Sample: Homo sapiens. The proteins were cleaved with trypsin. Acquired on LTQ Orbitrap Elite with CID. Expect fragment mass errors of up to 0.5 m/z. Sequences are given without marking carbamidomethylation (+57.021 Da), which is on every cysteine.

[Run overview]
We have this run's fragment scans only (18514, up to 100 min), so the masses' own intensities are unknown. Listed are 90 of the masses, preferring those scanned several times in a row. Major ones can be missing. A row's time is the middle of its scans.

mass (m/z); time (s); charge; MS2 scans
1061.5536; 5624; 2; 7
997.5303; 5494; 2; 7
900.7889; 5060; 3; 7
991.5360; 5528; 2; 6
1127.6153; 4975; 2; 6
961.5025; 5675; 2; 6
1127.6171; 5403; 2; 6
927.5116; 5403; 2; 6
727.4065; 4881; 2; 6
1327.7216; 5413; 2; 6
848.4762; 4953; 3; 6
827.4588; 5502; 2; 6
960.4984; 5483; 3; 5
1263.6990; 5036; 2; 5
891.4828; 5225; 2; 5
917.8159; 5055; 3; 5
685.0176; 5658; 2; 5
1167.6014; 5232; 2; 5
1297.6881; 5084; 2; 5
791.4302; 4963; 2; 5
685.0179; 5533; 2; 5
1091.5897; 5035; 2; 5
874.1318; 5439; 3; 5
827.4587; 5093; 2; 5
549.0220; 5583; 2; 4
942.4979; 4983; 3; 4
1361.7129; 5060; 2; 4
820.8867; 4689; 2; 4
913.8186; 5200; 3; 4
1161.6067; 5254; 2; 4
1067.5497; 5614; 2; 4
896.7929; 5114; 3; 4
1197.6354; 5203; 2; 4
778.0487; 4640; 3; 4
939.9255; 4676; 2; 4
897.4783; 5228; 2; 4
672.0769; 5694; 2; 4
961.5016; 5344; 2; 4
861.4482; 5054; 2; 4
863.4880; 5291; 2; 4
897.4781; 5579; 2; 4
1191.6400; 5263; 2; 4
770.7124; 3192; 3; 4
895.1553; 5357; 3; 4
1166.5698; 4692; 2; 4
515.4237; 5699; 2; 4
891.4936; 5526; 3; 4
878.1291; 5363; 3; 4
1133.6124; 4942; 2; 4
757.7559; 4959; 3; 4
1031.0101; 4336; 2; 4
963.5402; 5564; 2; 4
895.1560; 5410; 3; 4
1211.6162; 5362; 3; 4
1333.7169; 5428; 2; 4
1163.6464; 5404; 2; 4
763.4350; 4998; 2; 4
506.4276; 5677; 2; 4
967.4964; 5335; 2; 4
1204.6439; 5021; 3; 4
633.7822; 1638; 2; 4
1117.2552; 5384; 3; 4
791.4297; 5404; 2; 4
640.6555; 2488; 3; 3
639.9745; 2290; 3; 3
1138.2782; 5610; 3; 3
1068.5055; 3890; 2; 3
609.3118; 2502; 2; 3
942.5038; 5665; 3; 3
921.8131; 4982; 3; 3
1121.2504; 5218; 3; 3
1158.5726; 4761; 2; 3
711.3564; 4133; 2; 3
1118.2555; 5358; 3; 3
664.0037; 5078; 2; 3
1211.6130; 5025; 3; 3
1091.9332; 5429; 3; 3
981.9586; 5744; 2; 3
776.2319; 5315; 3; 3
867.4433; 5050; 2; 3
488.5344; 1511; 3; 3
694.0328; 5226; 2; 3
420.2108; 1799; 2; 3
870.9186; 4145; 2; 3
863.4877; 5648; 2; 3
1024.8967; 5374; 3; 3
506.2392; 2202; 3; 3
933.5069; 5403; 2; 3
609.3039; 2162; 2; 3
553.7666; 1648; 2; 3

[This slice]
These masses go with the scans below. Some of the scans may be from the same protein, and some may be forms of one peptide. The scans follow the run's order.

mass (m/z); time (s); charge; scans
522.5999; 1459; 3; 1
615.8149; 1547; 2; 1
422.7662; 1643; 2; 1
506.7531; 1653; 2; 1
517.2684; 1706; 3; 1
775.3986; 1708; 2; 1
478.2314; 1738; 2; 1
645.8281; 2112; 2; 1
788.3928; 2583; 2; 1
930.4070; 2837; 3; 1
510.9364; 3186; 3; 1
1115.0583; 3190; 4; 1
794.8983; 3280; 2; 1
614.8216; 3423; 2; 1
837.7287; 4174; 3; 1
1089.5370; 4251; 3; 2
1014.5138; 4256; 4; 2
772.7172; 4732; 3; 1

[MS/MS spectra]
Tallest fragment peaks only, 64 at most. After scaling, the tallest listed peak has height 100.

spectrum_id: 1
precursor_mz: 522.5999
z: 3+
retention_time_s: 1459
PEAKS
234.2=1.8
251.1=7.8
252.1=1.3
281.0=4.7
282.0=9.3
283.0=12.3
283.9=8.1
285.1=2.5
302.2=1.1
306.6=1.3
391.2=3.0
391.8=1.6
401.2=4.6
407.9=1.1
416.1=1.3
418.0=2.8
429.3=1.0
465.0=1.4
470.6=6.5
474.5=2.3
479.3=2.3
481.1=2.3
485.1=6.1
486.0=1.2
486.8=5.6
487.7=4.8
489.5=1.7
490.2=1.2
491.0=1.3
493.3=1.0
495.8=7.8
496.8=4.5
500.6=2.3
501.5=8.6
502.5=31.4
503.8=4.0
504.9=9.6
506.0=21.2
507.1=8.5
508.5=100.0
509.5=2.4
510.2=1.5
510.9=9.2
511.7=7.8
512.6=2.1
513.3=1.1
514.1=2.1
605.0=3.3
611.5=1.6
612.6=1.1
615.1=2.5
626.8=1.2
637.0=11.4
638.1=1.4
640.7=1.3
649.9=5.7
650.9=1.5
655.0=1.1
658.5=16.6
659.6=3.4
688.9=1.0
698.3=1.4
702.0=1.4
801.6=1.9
Candidate peptides:
1) LHSM(+15.99)K(+43.01)EGIHAQQK, probability 0.20
2) LHSM(+15.99)KEGIHAQQK(+43.01), probability 0.05
Too few site-determining ions to place the modification firmly.
From: Alpha-S1-casein (CSN1S1, P02662, Bos taurus), a common contaminant, if the peptide is right
Fragment assignments under the best match: 658.5 = y11++ | 251.1 = b2 | 391.2 = y7++ | 615.1 = y10++

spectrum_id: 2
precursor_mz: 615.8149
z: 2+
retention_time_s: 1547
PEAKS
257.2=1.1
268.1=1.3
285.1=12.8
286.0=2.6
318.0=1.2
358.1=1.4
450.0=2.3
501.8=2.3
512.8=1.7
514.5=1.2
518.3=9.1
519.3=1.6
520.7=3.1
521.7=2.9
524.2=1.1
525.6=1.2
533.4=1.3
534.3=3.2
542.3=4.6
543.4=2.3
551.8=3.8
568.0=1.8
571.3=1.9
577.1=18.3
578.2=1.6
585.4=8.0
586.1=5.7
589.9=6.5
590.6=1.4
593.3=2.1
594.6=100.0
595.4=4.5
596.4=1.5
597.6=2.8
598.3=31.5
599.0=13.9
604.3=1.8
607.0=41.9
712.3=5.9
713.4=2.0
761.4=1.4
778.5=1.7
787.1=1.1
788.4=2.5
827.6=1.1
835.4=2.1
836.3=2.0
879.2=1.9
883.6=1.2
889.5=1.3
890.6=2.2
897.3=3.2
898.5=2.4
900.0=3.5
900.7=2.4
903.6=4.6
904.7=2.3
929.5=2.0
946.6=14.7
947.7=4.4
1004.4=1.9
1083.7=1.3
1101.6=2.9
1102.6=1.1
Candidate peptides:
1) FHGTVK(+43.01)AENGK, probability 0.85
From: Glyceraldehyde-3-phosphate dehydrogenase (GAPDH, P04406)
Fragment assignments: 607.0 = precursor-H2O++ | 946.6 = y9 | 285.1 = b2 | 518.3 = y5 | 542.3 = b5 | 947.7 = y9 isotope | 788.4 = y7 | 929.5 = y9-NH3 | 519.3 = y5 isotope

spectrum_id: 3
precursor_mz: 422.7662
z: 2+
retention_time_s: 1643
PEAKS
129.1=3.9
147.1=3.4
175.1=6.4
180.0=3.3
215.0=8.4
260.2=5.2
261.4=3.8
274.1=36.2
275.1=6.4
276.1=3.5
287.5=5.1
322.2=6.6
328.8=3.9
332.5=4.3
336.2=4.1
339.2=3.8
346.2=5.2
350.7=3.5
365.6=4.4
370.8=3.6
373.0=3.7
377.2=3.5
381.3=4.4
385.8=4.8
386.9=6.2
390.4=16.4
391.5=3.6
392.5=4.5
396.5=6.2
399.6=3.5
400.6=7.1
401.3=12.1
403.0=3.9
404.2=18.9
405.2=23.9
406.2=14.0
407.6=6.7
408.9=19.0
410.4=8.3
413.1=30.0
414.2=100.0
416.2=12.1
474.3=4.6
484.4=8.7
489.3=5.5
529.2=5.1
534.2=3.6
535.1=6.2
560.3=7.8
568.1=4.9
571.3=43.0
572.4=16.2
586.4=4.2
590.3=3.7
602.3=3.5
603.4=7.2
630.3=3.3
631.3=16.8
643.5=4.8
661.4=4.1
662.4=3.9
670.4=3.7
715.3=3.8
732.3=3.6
Candidate peptides:
1) IKEVTVR, probability 0.55
2) LTDKIVR, probability 0.05
More than one peptide fits the precursor and some of the fragments.
Fragment assignments under the best match: 414.2 = precursor-H2O++ | 571.3 = b5 | 274.1 = y2 | 572.4 = b5 isotope | 603.4 = y5 | 175.1 = y1 | 474.3 = y4 | 670.4 = b6

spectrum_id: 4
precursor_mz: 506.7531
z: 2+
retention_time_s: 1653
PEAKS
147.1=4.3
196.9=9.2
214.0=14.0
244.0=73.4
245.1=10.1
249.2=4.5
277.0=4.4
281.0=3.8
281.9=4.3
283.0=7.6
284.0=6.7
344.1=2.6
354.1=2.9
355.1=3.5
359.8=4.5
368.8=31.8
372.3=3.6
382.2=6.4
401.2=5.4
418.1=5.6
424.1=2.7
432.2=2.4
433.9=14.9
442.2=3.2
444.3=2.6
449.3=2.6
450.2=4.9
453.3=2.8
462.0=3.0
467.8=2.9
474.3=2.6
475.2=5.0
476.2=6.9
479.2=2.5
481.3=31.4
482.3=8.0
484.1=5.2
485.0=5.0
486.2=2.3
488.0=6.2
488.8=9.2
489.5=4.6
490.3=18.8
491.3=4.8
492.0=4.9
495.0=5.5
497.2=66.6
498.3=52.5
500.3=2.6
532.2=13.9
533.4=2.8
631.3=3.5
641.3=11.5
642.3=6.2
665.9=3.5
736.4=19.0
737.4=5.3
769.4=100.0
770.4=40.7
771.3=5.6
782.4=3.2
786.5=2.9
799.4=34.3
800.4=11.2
Candidate peptides:
1) GRPAVCQPQ, probability 0.99
From: Keratinocyte proline-rich protein (KPRP, Q5T749) (or a close relative), a common contaminant
Fragment assignments: 769.4 = b7 | 244.0 = y2 | 770.4 = b7 isotope | 799.4 = y7 | 481.3 = b5 | 433.9 = b8++ | 214.0 = b2 | 532.2 = y4 | 641.3 = b6 | 800.4 = y7 isotope | 482.3 = b5 isotope | 382.2 = b4 | 642.3 = b6 isotope | 147.1 = y1 | 372.3 = y3 | 631.3 = y5 | 355.1 = y3-NH3 | 533.4 = y4 isotope | 453.3 = a5

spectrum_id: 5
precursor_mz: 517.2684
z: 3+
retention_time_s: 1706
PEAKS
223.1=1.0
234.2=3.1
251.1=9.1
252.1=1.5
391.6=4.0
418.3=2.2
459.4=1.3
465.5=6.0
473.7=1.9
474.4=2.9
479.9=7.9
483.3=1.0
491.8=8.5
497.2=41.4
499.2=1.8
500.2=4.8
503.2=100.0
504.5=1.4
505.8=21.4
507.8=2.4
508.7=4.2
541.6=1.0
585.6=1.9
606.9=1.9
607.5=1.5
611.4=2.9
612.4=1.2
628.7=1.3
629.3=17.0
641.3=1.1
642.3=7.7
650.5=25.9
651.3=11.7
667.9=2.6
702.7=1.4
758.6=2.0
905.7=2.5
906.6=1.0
Candidate peptides:
1) LHSMK(+43.01)EGIHAQQK, probability 0.85
From: Alpha-S1-casein (CSN1S1, P02662, Bos taurus), a common contaminant
Fragment assignments: 650.5 = y11++ | 629.3 = b11-H2O++ | 251.1 = b2 | 479.9 = y12+++ | 391.6 = y7++ | 611.4 = y5 | 474.4 = y4 | 612.4 = y5 isotope

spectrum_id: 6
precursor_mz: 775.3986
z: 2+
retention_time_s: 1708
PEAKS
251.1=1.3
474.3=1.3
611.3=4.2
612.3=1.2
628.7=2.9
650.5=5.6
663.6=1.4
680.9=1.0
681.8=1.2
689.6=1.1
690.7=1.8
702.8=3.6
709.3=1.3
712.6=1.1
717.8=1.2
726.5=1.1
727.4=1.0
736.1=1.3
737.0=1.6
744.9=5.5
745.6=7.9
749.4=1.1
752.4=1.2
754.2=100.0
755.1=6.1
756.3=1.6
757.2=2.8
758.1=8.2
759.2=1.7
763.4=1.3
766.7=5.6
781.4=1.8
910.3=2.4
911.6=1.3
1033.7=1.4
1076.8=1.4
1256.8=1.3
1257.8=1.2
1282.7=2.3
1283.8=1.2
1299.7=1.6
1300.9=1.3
Candidate peptides:
1) LHSMK(+43.01)EGIHAQQK, probability 0.35
From: Alpha-S1-casein (CSN1S1, P02662, Bos taurus), a common contaminant, if the peptide is right
Fragment assignments: 650.5 = y11++ | 611.3 = y5 | 910.3 = y8 | 1282.7 = y11-NH3 | 1283.8 = y11-NH3 isotope

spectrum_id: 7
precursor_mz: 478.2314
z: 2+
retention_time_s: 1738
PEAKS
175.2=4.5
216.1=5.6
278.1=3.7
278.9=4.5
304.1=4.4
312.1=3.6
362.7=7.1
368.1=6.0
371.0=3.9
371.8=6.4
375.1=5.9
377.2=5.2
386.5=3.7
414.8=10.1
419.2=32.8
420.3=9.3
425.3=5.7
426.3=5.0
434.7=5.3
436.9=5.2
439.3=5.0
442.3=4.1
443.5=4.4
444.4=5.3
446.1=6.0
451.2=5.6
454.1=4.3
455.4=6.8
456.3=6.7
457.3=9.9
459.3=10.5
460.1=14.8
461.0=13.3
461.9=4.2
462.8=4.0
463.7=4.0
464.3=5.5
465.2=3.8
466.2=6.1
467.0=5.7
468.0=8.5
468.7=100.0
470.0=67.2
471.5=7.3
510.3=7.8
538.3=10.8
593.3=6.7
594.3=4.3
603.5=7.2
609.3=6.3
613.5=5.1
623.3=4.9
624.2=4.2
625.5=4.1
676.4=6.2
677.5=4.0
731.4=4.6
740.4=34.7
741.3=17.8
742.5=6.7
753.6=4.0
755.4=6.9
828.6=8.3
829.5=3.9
Candidate peptides:
1) FIQM(+15.99)GSEK, probability 0.40
2) SKFEDMAK, probability 0.15
More than one peptide fits the precursor and some of the fragments.
From: Pantothenate kinase 1 (PANK1, Q8TE04), if the peptide is right
Fragment assignments under the best match: 593.3 = b5

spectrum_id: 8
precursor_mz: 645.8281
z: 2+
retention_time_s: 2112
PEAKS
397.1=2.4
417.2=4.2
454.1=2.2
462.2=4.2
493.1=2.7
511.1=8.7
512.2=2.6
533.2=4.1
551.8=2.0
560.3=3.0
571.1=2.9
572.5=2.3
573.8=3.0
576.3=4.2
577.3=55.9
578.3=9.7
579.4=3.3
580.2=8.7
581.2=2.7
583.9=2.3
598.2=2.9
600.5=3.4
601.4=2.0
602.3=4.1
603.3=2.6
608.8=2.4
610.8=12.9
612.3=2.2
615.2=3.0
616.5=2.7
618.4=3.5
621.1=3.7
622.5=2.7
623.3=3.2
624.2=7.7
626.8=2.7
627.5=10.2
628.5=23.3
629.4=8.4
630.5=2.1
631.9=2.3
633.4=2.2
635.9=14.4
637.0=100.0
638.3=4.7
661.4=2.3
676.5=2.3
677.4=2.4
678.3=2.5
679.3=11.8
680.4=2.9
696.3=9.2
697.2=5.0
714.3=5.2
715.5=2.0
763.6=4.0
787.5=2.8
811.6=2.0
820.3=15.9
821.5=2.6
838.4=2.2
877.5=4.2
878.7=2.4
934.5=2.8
Candidate peptides:
1) QGGGGGGGSVPGIER(+6.02), probability 0.99
From: Heterogeneous nuclear ribonucleoprotein M (HNRNPM, P52272)
Fragment assignments: 637.0 = precursor-H2O++ | 577.3 = y5 | 820.3 = y8 | 578.3 = y5 isotope | 696.3 = b10-H2O | 511.1 = b8-NH3 | 714.3 = b10 | 877.5 = y9 | 560.3 = y5-NH3 | 615.2 = b9 | 934.5 = y10 | 512.2 = b8-NH3 isotope | 878.7 = y9 isotope | 397.1 = b6-NH3 | 676.5 = y6 | 454.1 = b7-NH3

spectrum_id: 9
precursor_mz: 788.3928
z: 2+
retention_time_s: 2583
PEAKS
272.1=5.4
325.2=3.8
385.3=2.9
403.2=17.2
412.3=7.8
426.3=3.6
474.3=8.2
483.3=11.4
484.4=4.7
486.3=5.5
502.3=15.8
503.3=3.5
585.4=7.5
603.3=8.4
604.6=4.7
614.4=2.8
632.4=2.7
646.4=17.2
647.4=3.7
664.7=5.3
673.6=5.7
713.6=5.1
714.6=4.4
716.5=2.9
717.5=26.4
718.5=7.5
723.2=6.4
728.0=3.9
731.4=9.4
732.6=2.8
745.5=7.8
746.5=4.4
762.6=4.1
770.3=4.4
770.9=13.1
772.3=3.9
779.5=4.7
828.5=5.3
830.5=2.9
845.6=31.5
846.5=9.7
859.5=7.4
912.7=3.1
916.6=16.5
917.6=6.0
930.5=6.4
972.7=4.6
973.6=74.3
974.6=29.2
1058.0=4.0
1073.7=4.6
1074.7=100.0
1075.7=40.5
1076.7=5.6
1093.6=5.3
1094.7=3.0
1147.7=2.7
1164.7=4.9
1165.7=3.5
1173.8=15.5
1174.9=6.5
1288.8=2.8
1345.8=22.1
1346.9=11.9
Candidate peptides:
1) MVGDVTGAQAYASTAK(+6.02), probability 0.99
From: Interferon-induced transmembrane protein 2 (IFITM2, Q01629) (or a close relative)
Fragment assignments: 1074.7 = y11 | 973.6 = y10 | 1075.7 = y11 isotope | 845.6 = y8 | 974.6 = y10 isotope | 717.5 = y7 | 1345.8 = y14 | 403.2 = b4 | 646.4 = y6 | 916.6 = y9 | 502.3 = b5 | 1173.8 = y12 | 1346.9 = y14 isotope | 483.3 = y5 | 846.5 = y8 isotope | 731.4 = b8 | 603.3 = b6 | 474.3 = a5 | 412.3 = y4 | 718.5 = y7 isotope | 585.4 = b6-H2O | 859.5 = b9 | 1174.9 = y12 isotope | 930.5 = b10 | 917.6 = y9 isotope | 673.6 = y14++ | 1093.6 = b11 | 828.5 = y8-NH3 | 1164.7 = b12 | 779.5 = precursor-H2O++ | 325.2 = y3 | 647.4 = y6 isotope | 1165.7 = b12 isotope | 503.3 = b5 isotope | 1094.7 = b11 isotope | 385.3 = b4-H2O | 1288.8 = y13 | 732.6 = b8 isotope | 632.4 = a7 | 1147.7 = b12-NH3

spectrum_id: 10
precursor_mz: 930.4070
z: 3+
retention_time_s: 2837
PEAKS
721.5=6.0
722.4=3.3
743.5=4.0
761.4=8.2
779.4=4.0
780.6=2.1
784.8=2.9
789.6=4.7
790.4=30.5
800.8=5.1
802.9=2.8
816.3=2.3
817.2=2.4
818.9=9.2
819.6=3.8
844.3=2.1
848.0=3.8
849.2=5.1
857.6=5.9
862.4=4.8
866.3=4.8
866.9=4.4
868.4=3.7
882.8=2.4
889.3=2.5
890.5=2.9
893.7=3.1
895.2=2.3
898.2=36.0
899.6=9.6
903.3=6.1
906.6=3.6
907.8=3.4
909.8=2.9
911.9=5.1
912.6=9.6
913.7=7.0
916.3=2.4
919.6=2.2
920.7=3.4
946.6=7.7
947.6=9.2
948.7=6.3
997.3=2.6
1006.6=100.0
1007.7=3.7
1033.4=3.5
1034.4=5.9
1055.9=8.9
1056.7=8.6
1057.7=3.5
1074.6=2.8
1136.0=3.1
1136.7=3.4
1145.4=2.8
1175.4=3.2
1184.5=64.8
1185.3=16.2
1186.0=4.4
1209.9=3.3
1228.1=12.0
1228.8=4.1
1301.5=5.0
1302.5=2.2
Candidate peptides:
1) TSFSPCVPQCQTQGSYGSFTEQHR, probability 0.90
From: Keratinocyte proline-rich protein (KPRP, Q5T749) (or a close relative), a common contaminant
Fragment assignments: 1184.5 = y20++ | 818.9 = y21+++ | 1055.9 = y18++ | 761.4 = b13++ or b7-H2O | 779.4 = b7 | 780.6 = b7 isotope

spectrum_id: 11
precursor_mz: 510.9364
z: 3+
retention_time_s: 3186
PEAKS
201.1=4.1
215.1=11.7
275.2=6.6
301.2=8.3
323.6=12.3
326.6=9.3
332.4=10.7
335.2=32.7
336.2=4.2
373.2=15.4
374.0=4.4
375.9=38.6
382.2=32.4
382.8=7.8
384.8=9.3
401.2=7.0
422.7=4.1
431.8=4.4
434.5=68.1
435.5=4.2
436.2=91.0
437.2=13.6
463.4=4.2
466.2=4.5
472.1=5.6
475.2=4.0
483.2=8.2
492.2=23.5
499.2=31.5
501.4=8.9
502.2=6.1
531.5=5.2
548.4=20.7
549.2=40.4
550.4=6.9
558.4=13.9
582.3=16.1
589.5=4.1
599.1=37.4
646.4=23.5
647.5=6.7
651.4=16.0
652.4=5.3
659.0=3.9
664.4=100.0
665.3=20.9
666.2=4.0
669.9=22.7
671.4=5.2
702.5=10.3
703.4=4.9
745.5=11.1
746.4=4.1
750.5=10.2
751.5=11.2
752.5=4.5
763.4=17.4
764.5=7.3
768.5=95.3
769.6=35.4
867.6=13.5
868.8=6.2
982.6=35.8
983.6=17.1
Candidate peptides:
1) VPTANVSVVDLTCR, probability 0.99
From: Glyceraldehyde-3-phosphate dehydrogenase (GAPDH, P04406)
Fragment assignments: 664.4 = y5 | 768.5 = b8 | 436.2 = y3 | 434.5 = b9++ | 549.2 = y4 | 375.9 = b8-H2O++ | 599.1 = b12++ | 982.6 = b10 | 769.6 = b8 isotope | 335.2 = y2 | 382.2 = y6++ | 646.4 = y5-H2O | 492.2 = b10++ | 669.9 = b13-H2O++ | 665.3 = y5 isotope | 548.4 = b11++ | 763.4 = y6 | 983.6 = b10 isotope | 582.3 = b6 | 651.4 = b7-H2O | 437.2 = y3 isotope | 867.6 = b9 | 751.5 = b8-NH3 | 745.5 = y6-H2O | 750.5 = b8-H2O | 384.8 = b8++ | 483.2 = b5 | 764.5 = y6 isotope | 550.4 = y4 isotope | 647.5 = y5-H2O isotope | 275.2 = y4++ | 868.8 = b9 isotope | 652.4 = b7-H2O isotope | 752.5 = b8-NH3 isotope | 431.8 = y7++ | 422.7 = y7-H2O++ | 659.0 = y12-H2O++

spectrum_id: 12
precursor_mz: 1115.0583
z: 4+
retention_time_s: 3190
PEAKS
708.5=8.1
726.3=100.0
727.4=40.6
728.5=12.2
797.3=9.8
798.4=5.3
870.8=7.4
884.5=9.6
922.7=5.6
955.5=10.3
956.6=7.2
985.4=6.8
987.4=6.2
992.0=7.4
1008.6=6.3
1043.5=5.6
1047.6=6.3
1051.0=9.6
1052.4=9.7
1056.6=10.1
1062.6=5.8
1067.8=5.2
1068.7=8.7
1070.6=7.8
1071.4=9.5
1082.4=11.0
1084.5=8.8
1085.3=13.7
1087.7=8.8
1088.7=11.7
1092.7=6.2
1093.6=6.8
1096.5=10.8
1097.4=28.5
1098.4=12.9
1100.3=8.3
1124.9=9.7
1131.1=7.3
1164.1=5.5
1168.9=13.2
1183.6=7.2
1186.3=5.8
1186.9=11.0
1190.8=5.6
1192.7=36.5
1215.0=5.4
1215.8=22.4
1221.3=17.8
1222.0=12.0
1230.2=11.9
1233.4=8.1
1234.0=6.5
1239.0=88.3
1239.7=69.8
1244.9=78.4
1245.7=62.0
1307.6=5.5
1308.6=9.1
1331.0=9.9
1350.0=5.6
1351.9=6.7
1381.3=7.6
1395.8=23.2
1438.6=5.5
Candidate peptides:
1) NPQQHLNAQPQVTMQQPAVHVQGQEPLTASMLASAPPQEQK, probability 0.90
Fragment assignments: 726.3 = y6 | 1244.9 = b35+++ | 727.4 = y6 isotope | 955.5 = y9 | 1331.0 = b24++ or y37+++ | 797.3 = y7 | 884.5 = y8 | 1068.7 = y10 | 992.0 = y19++ | 956.6 = y9 isotope | 1307.6 = y25++ | 798.4 = y7 isotope

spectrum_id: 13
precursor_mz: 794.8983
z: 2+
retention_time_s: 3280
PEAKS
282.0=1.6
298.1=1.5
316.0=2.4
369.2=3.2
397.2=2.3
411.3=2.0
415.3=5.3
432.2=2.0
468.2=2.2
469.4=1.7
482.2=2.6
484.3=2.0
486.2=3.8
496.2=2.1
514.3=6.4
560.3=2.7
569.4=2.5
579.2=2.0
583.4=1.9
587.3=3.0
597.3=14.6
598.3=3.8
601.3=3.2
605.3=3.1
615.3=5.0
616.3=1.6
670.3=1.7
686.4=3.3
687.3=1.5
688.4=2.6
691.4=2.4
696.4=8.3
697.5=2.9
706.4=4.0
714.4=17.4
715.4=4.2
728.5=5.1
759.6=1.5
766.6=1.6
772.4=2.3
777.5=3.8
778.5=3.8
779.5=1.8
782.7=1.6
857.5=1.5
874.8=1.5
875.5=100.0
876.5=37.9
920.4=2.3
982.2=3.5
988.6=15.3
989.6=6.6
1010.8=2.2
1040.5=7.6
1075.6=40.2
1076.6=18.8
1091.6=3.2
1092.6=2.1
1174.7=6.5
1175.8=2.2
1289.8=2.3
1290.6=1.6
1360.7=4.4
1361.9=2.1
Candidate peptides:
1) VEADVSLPSMQGDLK, probability 0.99
From: Protein AHNAK2 (AHNAK2, Q8IVF2)
Fragment assignments: 875.5 = y8 | 1075.6 = y10 | 876.5 = y8 isotope | 1076.6 = y10 isotope | 714.4 = b7 | 988.6 = y9 | 696.4 = b7-H2O | 989.6 = y9 isotope | 1174.7 = y11 | 514.3 = b5 | 1360.7 = y13 | 715.4 = b7 isotope | 778.5 = y7 | 686.4 = a7 | 601.3 = b6 | 697.5 = b7-H2O isotope | 560.3 = y5 | 691.4 = y6 | 397.2 = b4-H2O | 1289.8 = y12 | 1175.8 = y11 isotope | 1361.9 = y13 isotope | 496.2 = b5-H2O | 583.4 = b6-H2O | 779.5 = y7 isotope | 1290.6 = y12 isotope | 857.5 = y8-H2O

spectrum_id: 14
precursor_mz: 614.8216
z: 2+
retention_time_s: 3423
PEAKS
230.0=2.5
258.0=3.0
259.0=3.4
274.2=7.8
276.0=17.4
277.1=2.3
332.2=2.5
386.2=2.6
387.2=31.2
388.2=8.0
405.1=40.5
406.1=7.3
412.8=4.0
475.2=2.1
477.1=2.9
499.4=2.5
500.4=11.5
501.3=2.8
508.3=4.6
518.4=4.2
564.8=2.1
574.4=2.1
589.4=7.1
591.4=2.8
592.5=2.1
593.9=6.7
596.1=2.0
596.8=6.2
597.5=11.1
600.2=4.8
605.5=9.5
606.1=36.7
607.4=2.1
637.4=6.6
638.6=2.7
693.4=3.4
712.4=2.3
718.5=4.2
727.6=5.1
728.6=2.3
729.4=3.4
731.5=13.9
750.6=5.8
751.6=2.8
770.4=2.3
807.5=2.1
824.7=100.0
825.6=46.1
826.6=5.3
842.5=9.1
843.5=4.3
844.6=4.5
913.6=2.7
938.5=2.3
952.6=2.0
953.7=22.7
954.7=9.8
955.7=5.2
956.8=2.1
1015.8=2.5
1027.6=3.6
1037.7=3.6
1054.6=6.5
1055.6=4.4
Candidate peptides:
1) LCEVLNLDPR, probability 0.90
From: P protein (OCA2, Q04671)
Fragment assignments: 606.1 = precursor-H2O++ | 387.2 = y3 | 500.4 = y4 | 597.5 = b5-H2O or y5-NH3 | 842.5 = b7 | 388.2 = y3 isotope | 274.2 = b2 | 1054.6 = b9 | 1055.6 = b9 isotope | 843.5 = b7 isotope | 1037.7 = b9-NH3 | 729.4 = b6 | 501.3 = y4 isotope | 712.4 = b6-NH3

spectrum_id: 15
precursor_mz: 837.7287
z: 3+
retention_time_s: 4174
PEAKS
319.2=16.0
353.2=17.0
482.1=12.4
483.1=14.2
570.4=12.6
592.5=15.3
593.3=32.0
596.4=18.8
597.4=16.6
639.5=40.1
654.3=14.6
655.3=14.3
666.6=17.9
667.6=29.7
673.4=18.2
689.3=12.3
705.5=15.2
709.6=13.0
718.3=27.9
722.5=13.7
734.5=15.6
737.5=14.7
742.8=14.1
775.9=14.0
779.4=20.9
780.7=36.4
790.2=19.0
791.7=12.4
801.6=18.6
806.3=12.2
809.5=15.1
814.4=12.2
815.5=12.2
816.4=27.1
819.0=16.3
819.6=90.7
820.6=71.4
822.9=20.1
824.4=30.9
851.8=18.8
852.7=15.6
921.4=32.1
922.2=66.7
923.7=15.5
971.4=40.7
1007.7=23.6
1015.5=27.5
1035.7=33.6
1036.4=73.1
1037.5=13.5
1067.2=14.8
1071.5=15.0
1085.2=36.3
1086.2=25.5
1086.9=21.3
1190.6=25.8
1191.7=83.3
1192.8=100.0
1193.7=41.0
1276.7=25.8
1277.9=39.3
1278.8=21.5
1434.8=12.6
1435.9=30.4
Candidate peptides: no confident match

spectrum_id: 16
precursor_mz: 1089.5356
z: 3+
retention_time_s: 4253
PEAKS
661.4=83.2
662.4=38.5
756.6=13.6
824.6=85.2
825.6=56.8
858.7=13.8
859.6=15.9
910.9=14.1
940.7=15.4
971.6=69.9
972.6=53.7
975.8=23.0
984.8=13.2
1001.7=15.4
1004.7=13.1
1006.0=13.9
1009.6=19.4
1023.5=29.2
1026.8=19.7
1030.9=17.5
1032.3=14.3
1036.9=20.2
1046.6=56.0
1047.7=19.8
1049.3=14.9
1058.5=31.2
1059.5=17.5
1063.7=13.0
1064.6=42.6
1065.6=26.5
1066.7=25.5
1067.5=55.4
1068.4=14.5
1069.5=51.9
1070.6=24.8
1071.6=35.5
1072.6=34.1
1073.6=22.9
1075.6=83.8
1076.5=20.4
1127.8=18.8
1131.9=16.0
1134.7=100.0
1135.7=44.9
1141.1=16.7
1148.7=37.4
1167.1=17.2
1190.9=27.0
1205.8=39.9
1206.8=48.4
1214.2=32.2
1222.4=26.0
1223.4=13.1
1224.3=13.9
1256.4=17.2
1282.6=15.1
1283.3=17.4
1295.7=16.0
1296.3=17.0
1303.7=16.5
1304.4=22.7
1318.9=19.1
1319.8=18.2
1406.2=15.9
Candidate peptides:
1) EGIHAQQK(+43.01)EPM(+15.99)IGVNQELAYFYPELFR, probability 0.40
From: Alpha-S1-casein (CSN1S1, P02662, Bos taurus), a common contaminant, if the peptide is right
Fragment assignments: 1134.7 = y8 | 824.6 = y6 | 661.4 = y5 | 971.6 = y7 | 825.6 = y6 isotope | 1046.6 = b9-H2O or y26+++ | 1067.5 = b19++ | 972.6 = y7 isotope | 1135.7 = y8 isotope | 1064.6 = b9 | 1205.8 = y9 | 662.4 = y5 isotope | 1148.7 = b20++ | 1065.6 = b9 isotope | 1222.4 = b21++ | 1318.9 = y10 | 1319.8 = y10 isotope | 1303.7 = b22++

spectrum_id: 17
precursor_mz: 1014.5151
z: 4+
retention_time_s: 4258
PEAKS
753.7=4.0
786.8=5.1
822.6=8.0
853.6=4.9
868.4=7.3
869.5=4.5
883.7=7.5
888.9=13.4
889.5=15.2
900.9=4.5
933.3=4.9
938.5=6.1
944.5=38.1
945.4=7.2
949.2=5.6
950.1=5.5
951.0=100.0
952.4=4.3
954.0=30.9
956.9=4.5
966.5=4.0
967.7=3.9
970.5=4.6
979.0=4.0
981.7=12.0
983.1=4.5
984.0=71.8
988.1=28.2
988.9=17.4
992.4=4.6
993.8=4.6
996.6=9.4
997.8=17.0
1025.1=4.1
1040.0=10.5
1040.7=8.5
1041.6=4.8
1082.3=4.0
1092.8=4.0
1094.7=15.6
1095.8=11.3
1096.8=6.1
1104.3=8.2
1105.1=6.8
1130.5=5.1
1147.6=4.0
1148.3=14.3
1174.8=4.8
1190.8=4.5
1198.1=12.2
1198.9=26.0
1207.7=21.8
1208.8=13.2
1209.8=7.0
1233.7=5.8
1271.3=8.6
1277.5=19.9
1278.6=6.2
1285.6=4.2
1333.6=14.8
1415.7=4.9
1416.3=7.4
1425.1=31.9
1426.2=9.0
Candidate peptides:
1) IIPTLEEGLQLPSPTATSQLPLESDAVECLNYQHYK, probability 0.90
From: Heterogeneous nuclear ribonucleoprotein K (HNRNPK, P61978)
Fragment assignments: 1425.1 = y25++ | 988.1 = y26+++ | 1207.7 = b11 | 1094.7 = b10 | 888.9 = y23+++ | 1208.8 = b11 isotope | 1198.1 = y20++ | 1095.8 = b10 isotope | 1040.0 = y17++ | 1104.3 = y18++ | 1233.7 = y21++ | 853.6 = b8 | 1147.6 = y19++ | 966.5 = b9

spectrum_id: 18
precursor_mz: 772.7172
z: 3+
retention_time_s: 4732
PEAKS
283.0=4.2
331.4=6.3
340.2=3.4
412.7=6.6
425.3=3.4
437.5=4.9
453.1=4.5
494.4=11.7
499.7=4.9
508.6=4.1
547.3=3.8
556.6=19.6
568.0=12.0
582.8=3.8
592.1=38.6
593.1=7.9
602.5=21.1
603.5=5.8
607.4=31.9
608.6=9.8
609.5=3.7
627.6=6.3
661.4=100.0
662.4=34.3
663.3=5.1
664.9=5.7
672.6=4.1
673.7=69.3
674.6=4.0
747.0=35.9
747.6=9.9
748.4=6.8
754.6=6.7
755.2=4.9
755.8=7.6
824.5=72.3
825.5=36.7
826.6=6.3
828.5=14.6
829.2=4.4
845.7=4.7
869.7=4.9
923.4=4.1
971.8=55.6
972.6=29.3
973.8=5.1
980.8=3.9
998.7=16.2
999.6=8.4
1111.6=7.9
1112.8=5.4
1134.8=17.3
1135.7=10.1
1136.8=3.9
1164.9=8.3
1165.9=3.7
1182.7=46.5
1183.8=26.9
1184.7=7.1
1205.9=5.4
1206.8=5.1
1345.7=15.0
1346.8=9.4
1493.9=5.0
Candidate peptides:
1) EPMIGVNQELAYFYPELFR, probability 0.99
From: Alpha-S1-casein (CSN1S1, P02662, Bos taurus), a common contaminant
Fragment assignments: 661.4 = y5 | 824.5 = y6 | 673.7 = b12++ | 1182.7 = b11 | 592.1 = b11++ | 825.5 = y6 isotope | 747.0 = b13++ | 662.4 = y5 isotope | 1183.8 = b11 isotope | 556.6 = b10++ | 1134.8 = y8 | 1345.7 = b12 | 828.5 = b14++ | 568.0 = y8++ | 1135.7 = y8 isotope | 1346.8 = b12 isotope | 1111.6 = b10 | 331.4 = y5++ | 845.7 = y13++ | 340.2 = b3-H2O

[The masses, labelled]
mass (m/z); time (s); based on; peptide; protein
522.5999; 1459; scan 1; LHSM(+15.99)K(+43.01)EGIHAQQK (only a guess); CSN1S1 of Bos taurus, a contaminant, if the peptide is right
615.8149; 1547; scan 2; FHGTVK(+43.01)AENGK; GAPDH
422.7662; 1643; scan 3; IKEVTVR (uncertain); -
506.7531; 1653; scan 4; GRPAVCQPQ; KPRP (or a close relative), a contaminant
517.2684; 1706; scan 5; LHSMK(+43.01)EGIHAQQK; CSN1S1 of Bos taurus, a contaminant
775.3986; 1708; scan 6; LHSMK(+43.01)EGIHAQQK (only a guess); CSN1S1 of Bos taurus, a contaminant, if the peptide is right
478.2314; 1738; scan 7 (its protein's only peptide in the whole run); FIQM(+15.99)GSEK (only a guess); PANK1, if the peptide is right (rests on one peptide)
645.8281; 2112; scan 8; QGGGGGGGSVPGIER(+6.02); HNRNPM
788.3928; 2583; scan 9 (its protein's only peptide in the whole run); MVGDVTGAQAYASTAK(+6.02); IFITM2 (or a close relative) (rests on one peptide)
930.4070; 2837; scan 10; TSFSPCVPQCQTQGSYGSFTEQHR; KPRP (or a close relative), a contaminant
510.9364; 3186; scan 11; VPTANVSVVDLTCR; GAPDH
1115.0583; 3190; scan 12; NPQQHLNAQPQVTMQQPAVHVQGQEPLTASMLASAPPQEQK; -
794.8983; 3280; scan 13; VEADVSLPSMQGDLK; AHNAK2
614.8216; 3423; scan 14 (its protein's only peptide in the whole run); LCEVLNLDPR; OCA2 (rests on one peptide)
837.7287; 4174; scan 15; not assigned; -
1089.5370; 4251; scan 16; EGIHAQQK(+43.01)EPM(+15.99)IGVNQELAYFYPELFR (only a guess); CSN1S1 of Bos taurus, a contaminant, if the peptide is right
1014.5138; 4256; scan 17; IIPTLEEGLQLPSPTATSQLPLESDAVECLNYQHYK; HNRNPK
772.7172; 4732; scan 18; EPMIGVNQELAYFYPELFR; CSN1S1 of Bos taurus, a contaminant

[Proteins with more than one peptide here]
- Scans 2 and 11: 2 peptides of Glyceraldehyde-3-phosphate dehydrogenase (GAPDH, P04406). These scans cover residues 56-66 and 235-248 of its 335 residues.
- Scans 4 and 10: 2 peptides of Keratinocyte proline-rich protein (KPRP, Q5T749), a common contaminant. These scans cover residues 167-175 and 225-248 of its 579 residues.
- Scans 5 and 18: 2 peptides of Alpha-S1-casein (CSN1S1, P02662, Bos taurus), a common contaminant. These scans cover residues 135-166 of its 214 residues. Scans 1, 6 and 16 may belong here too.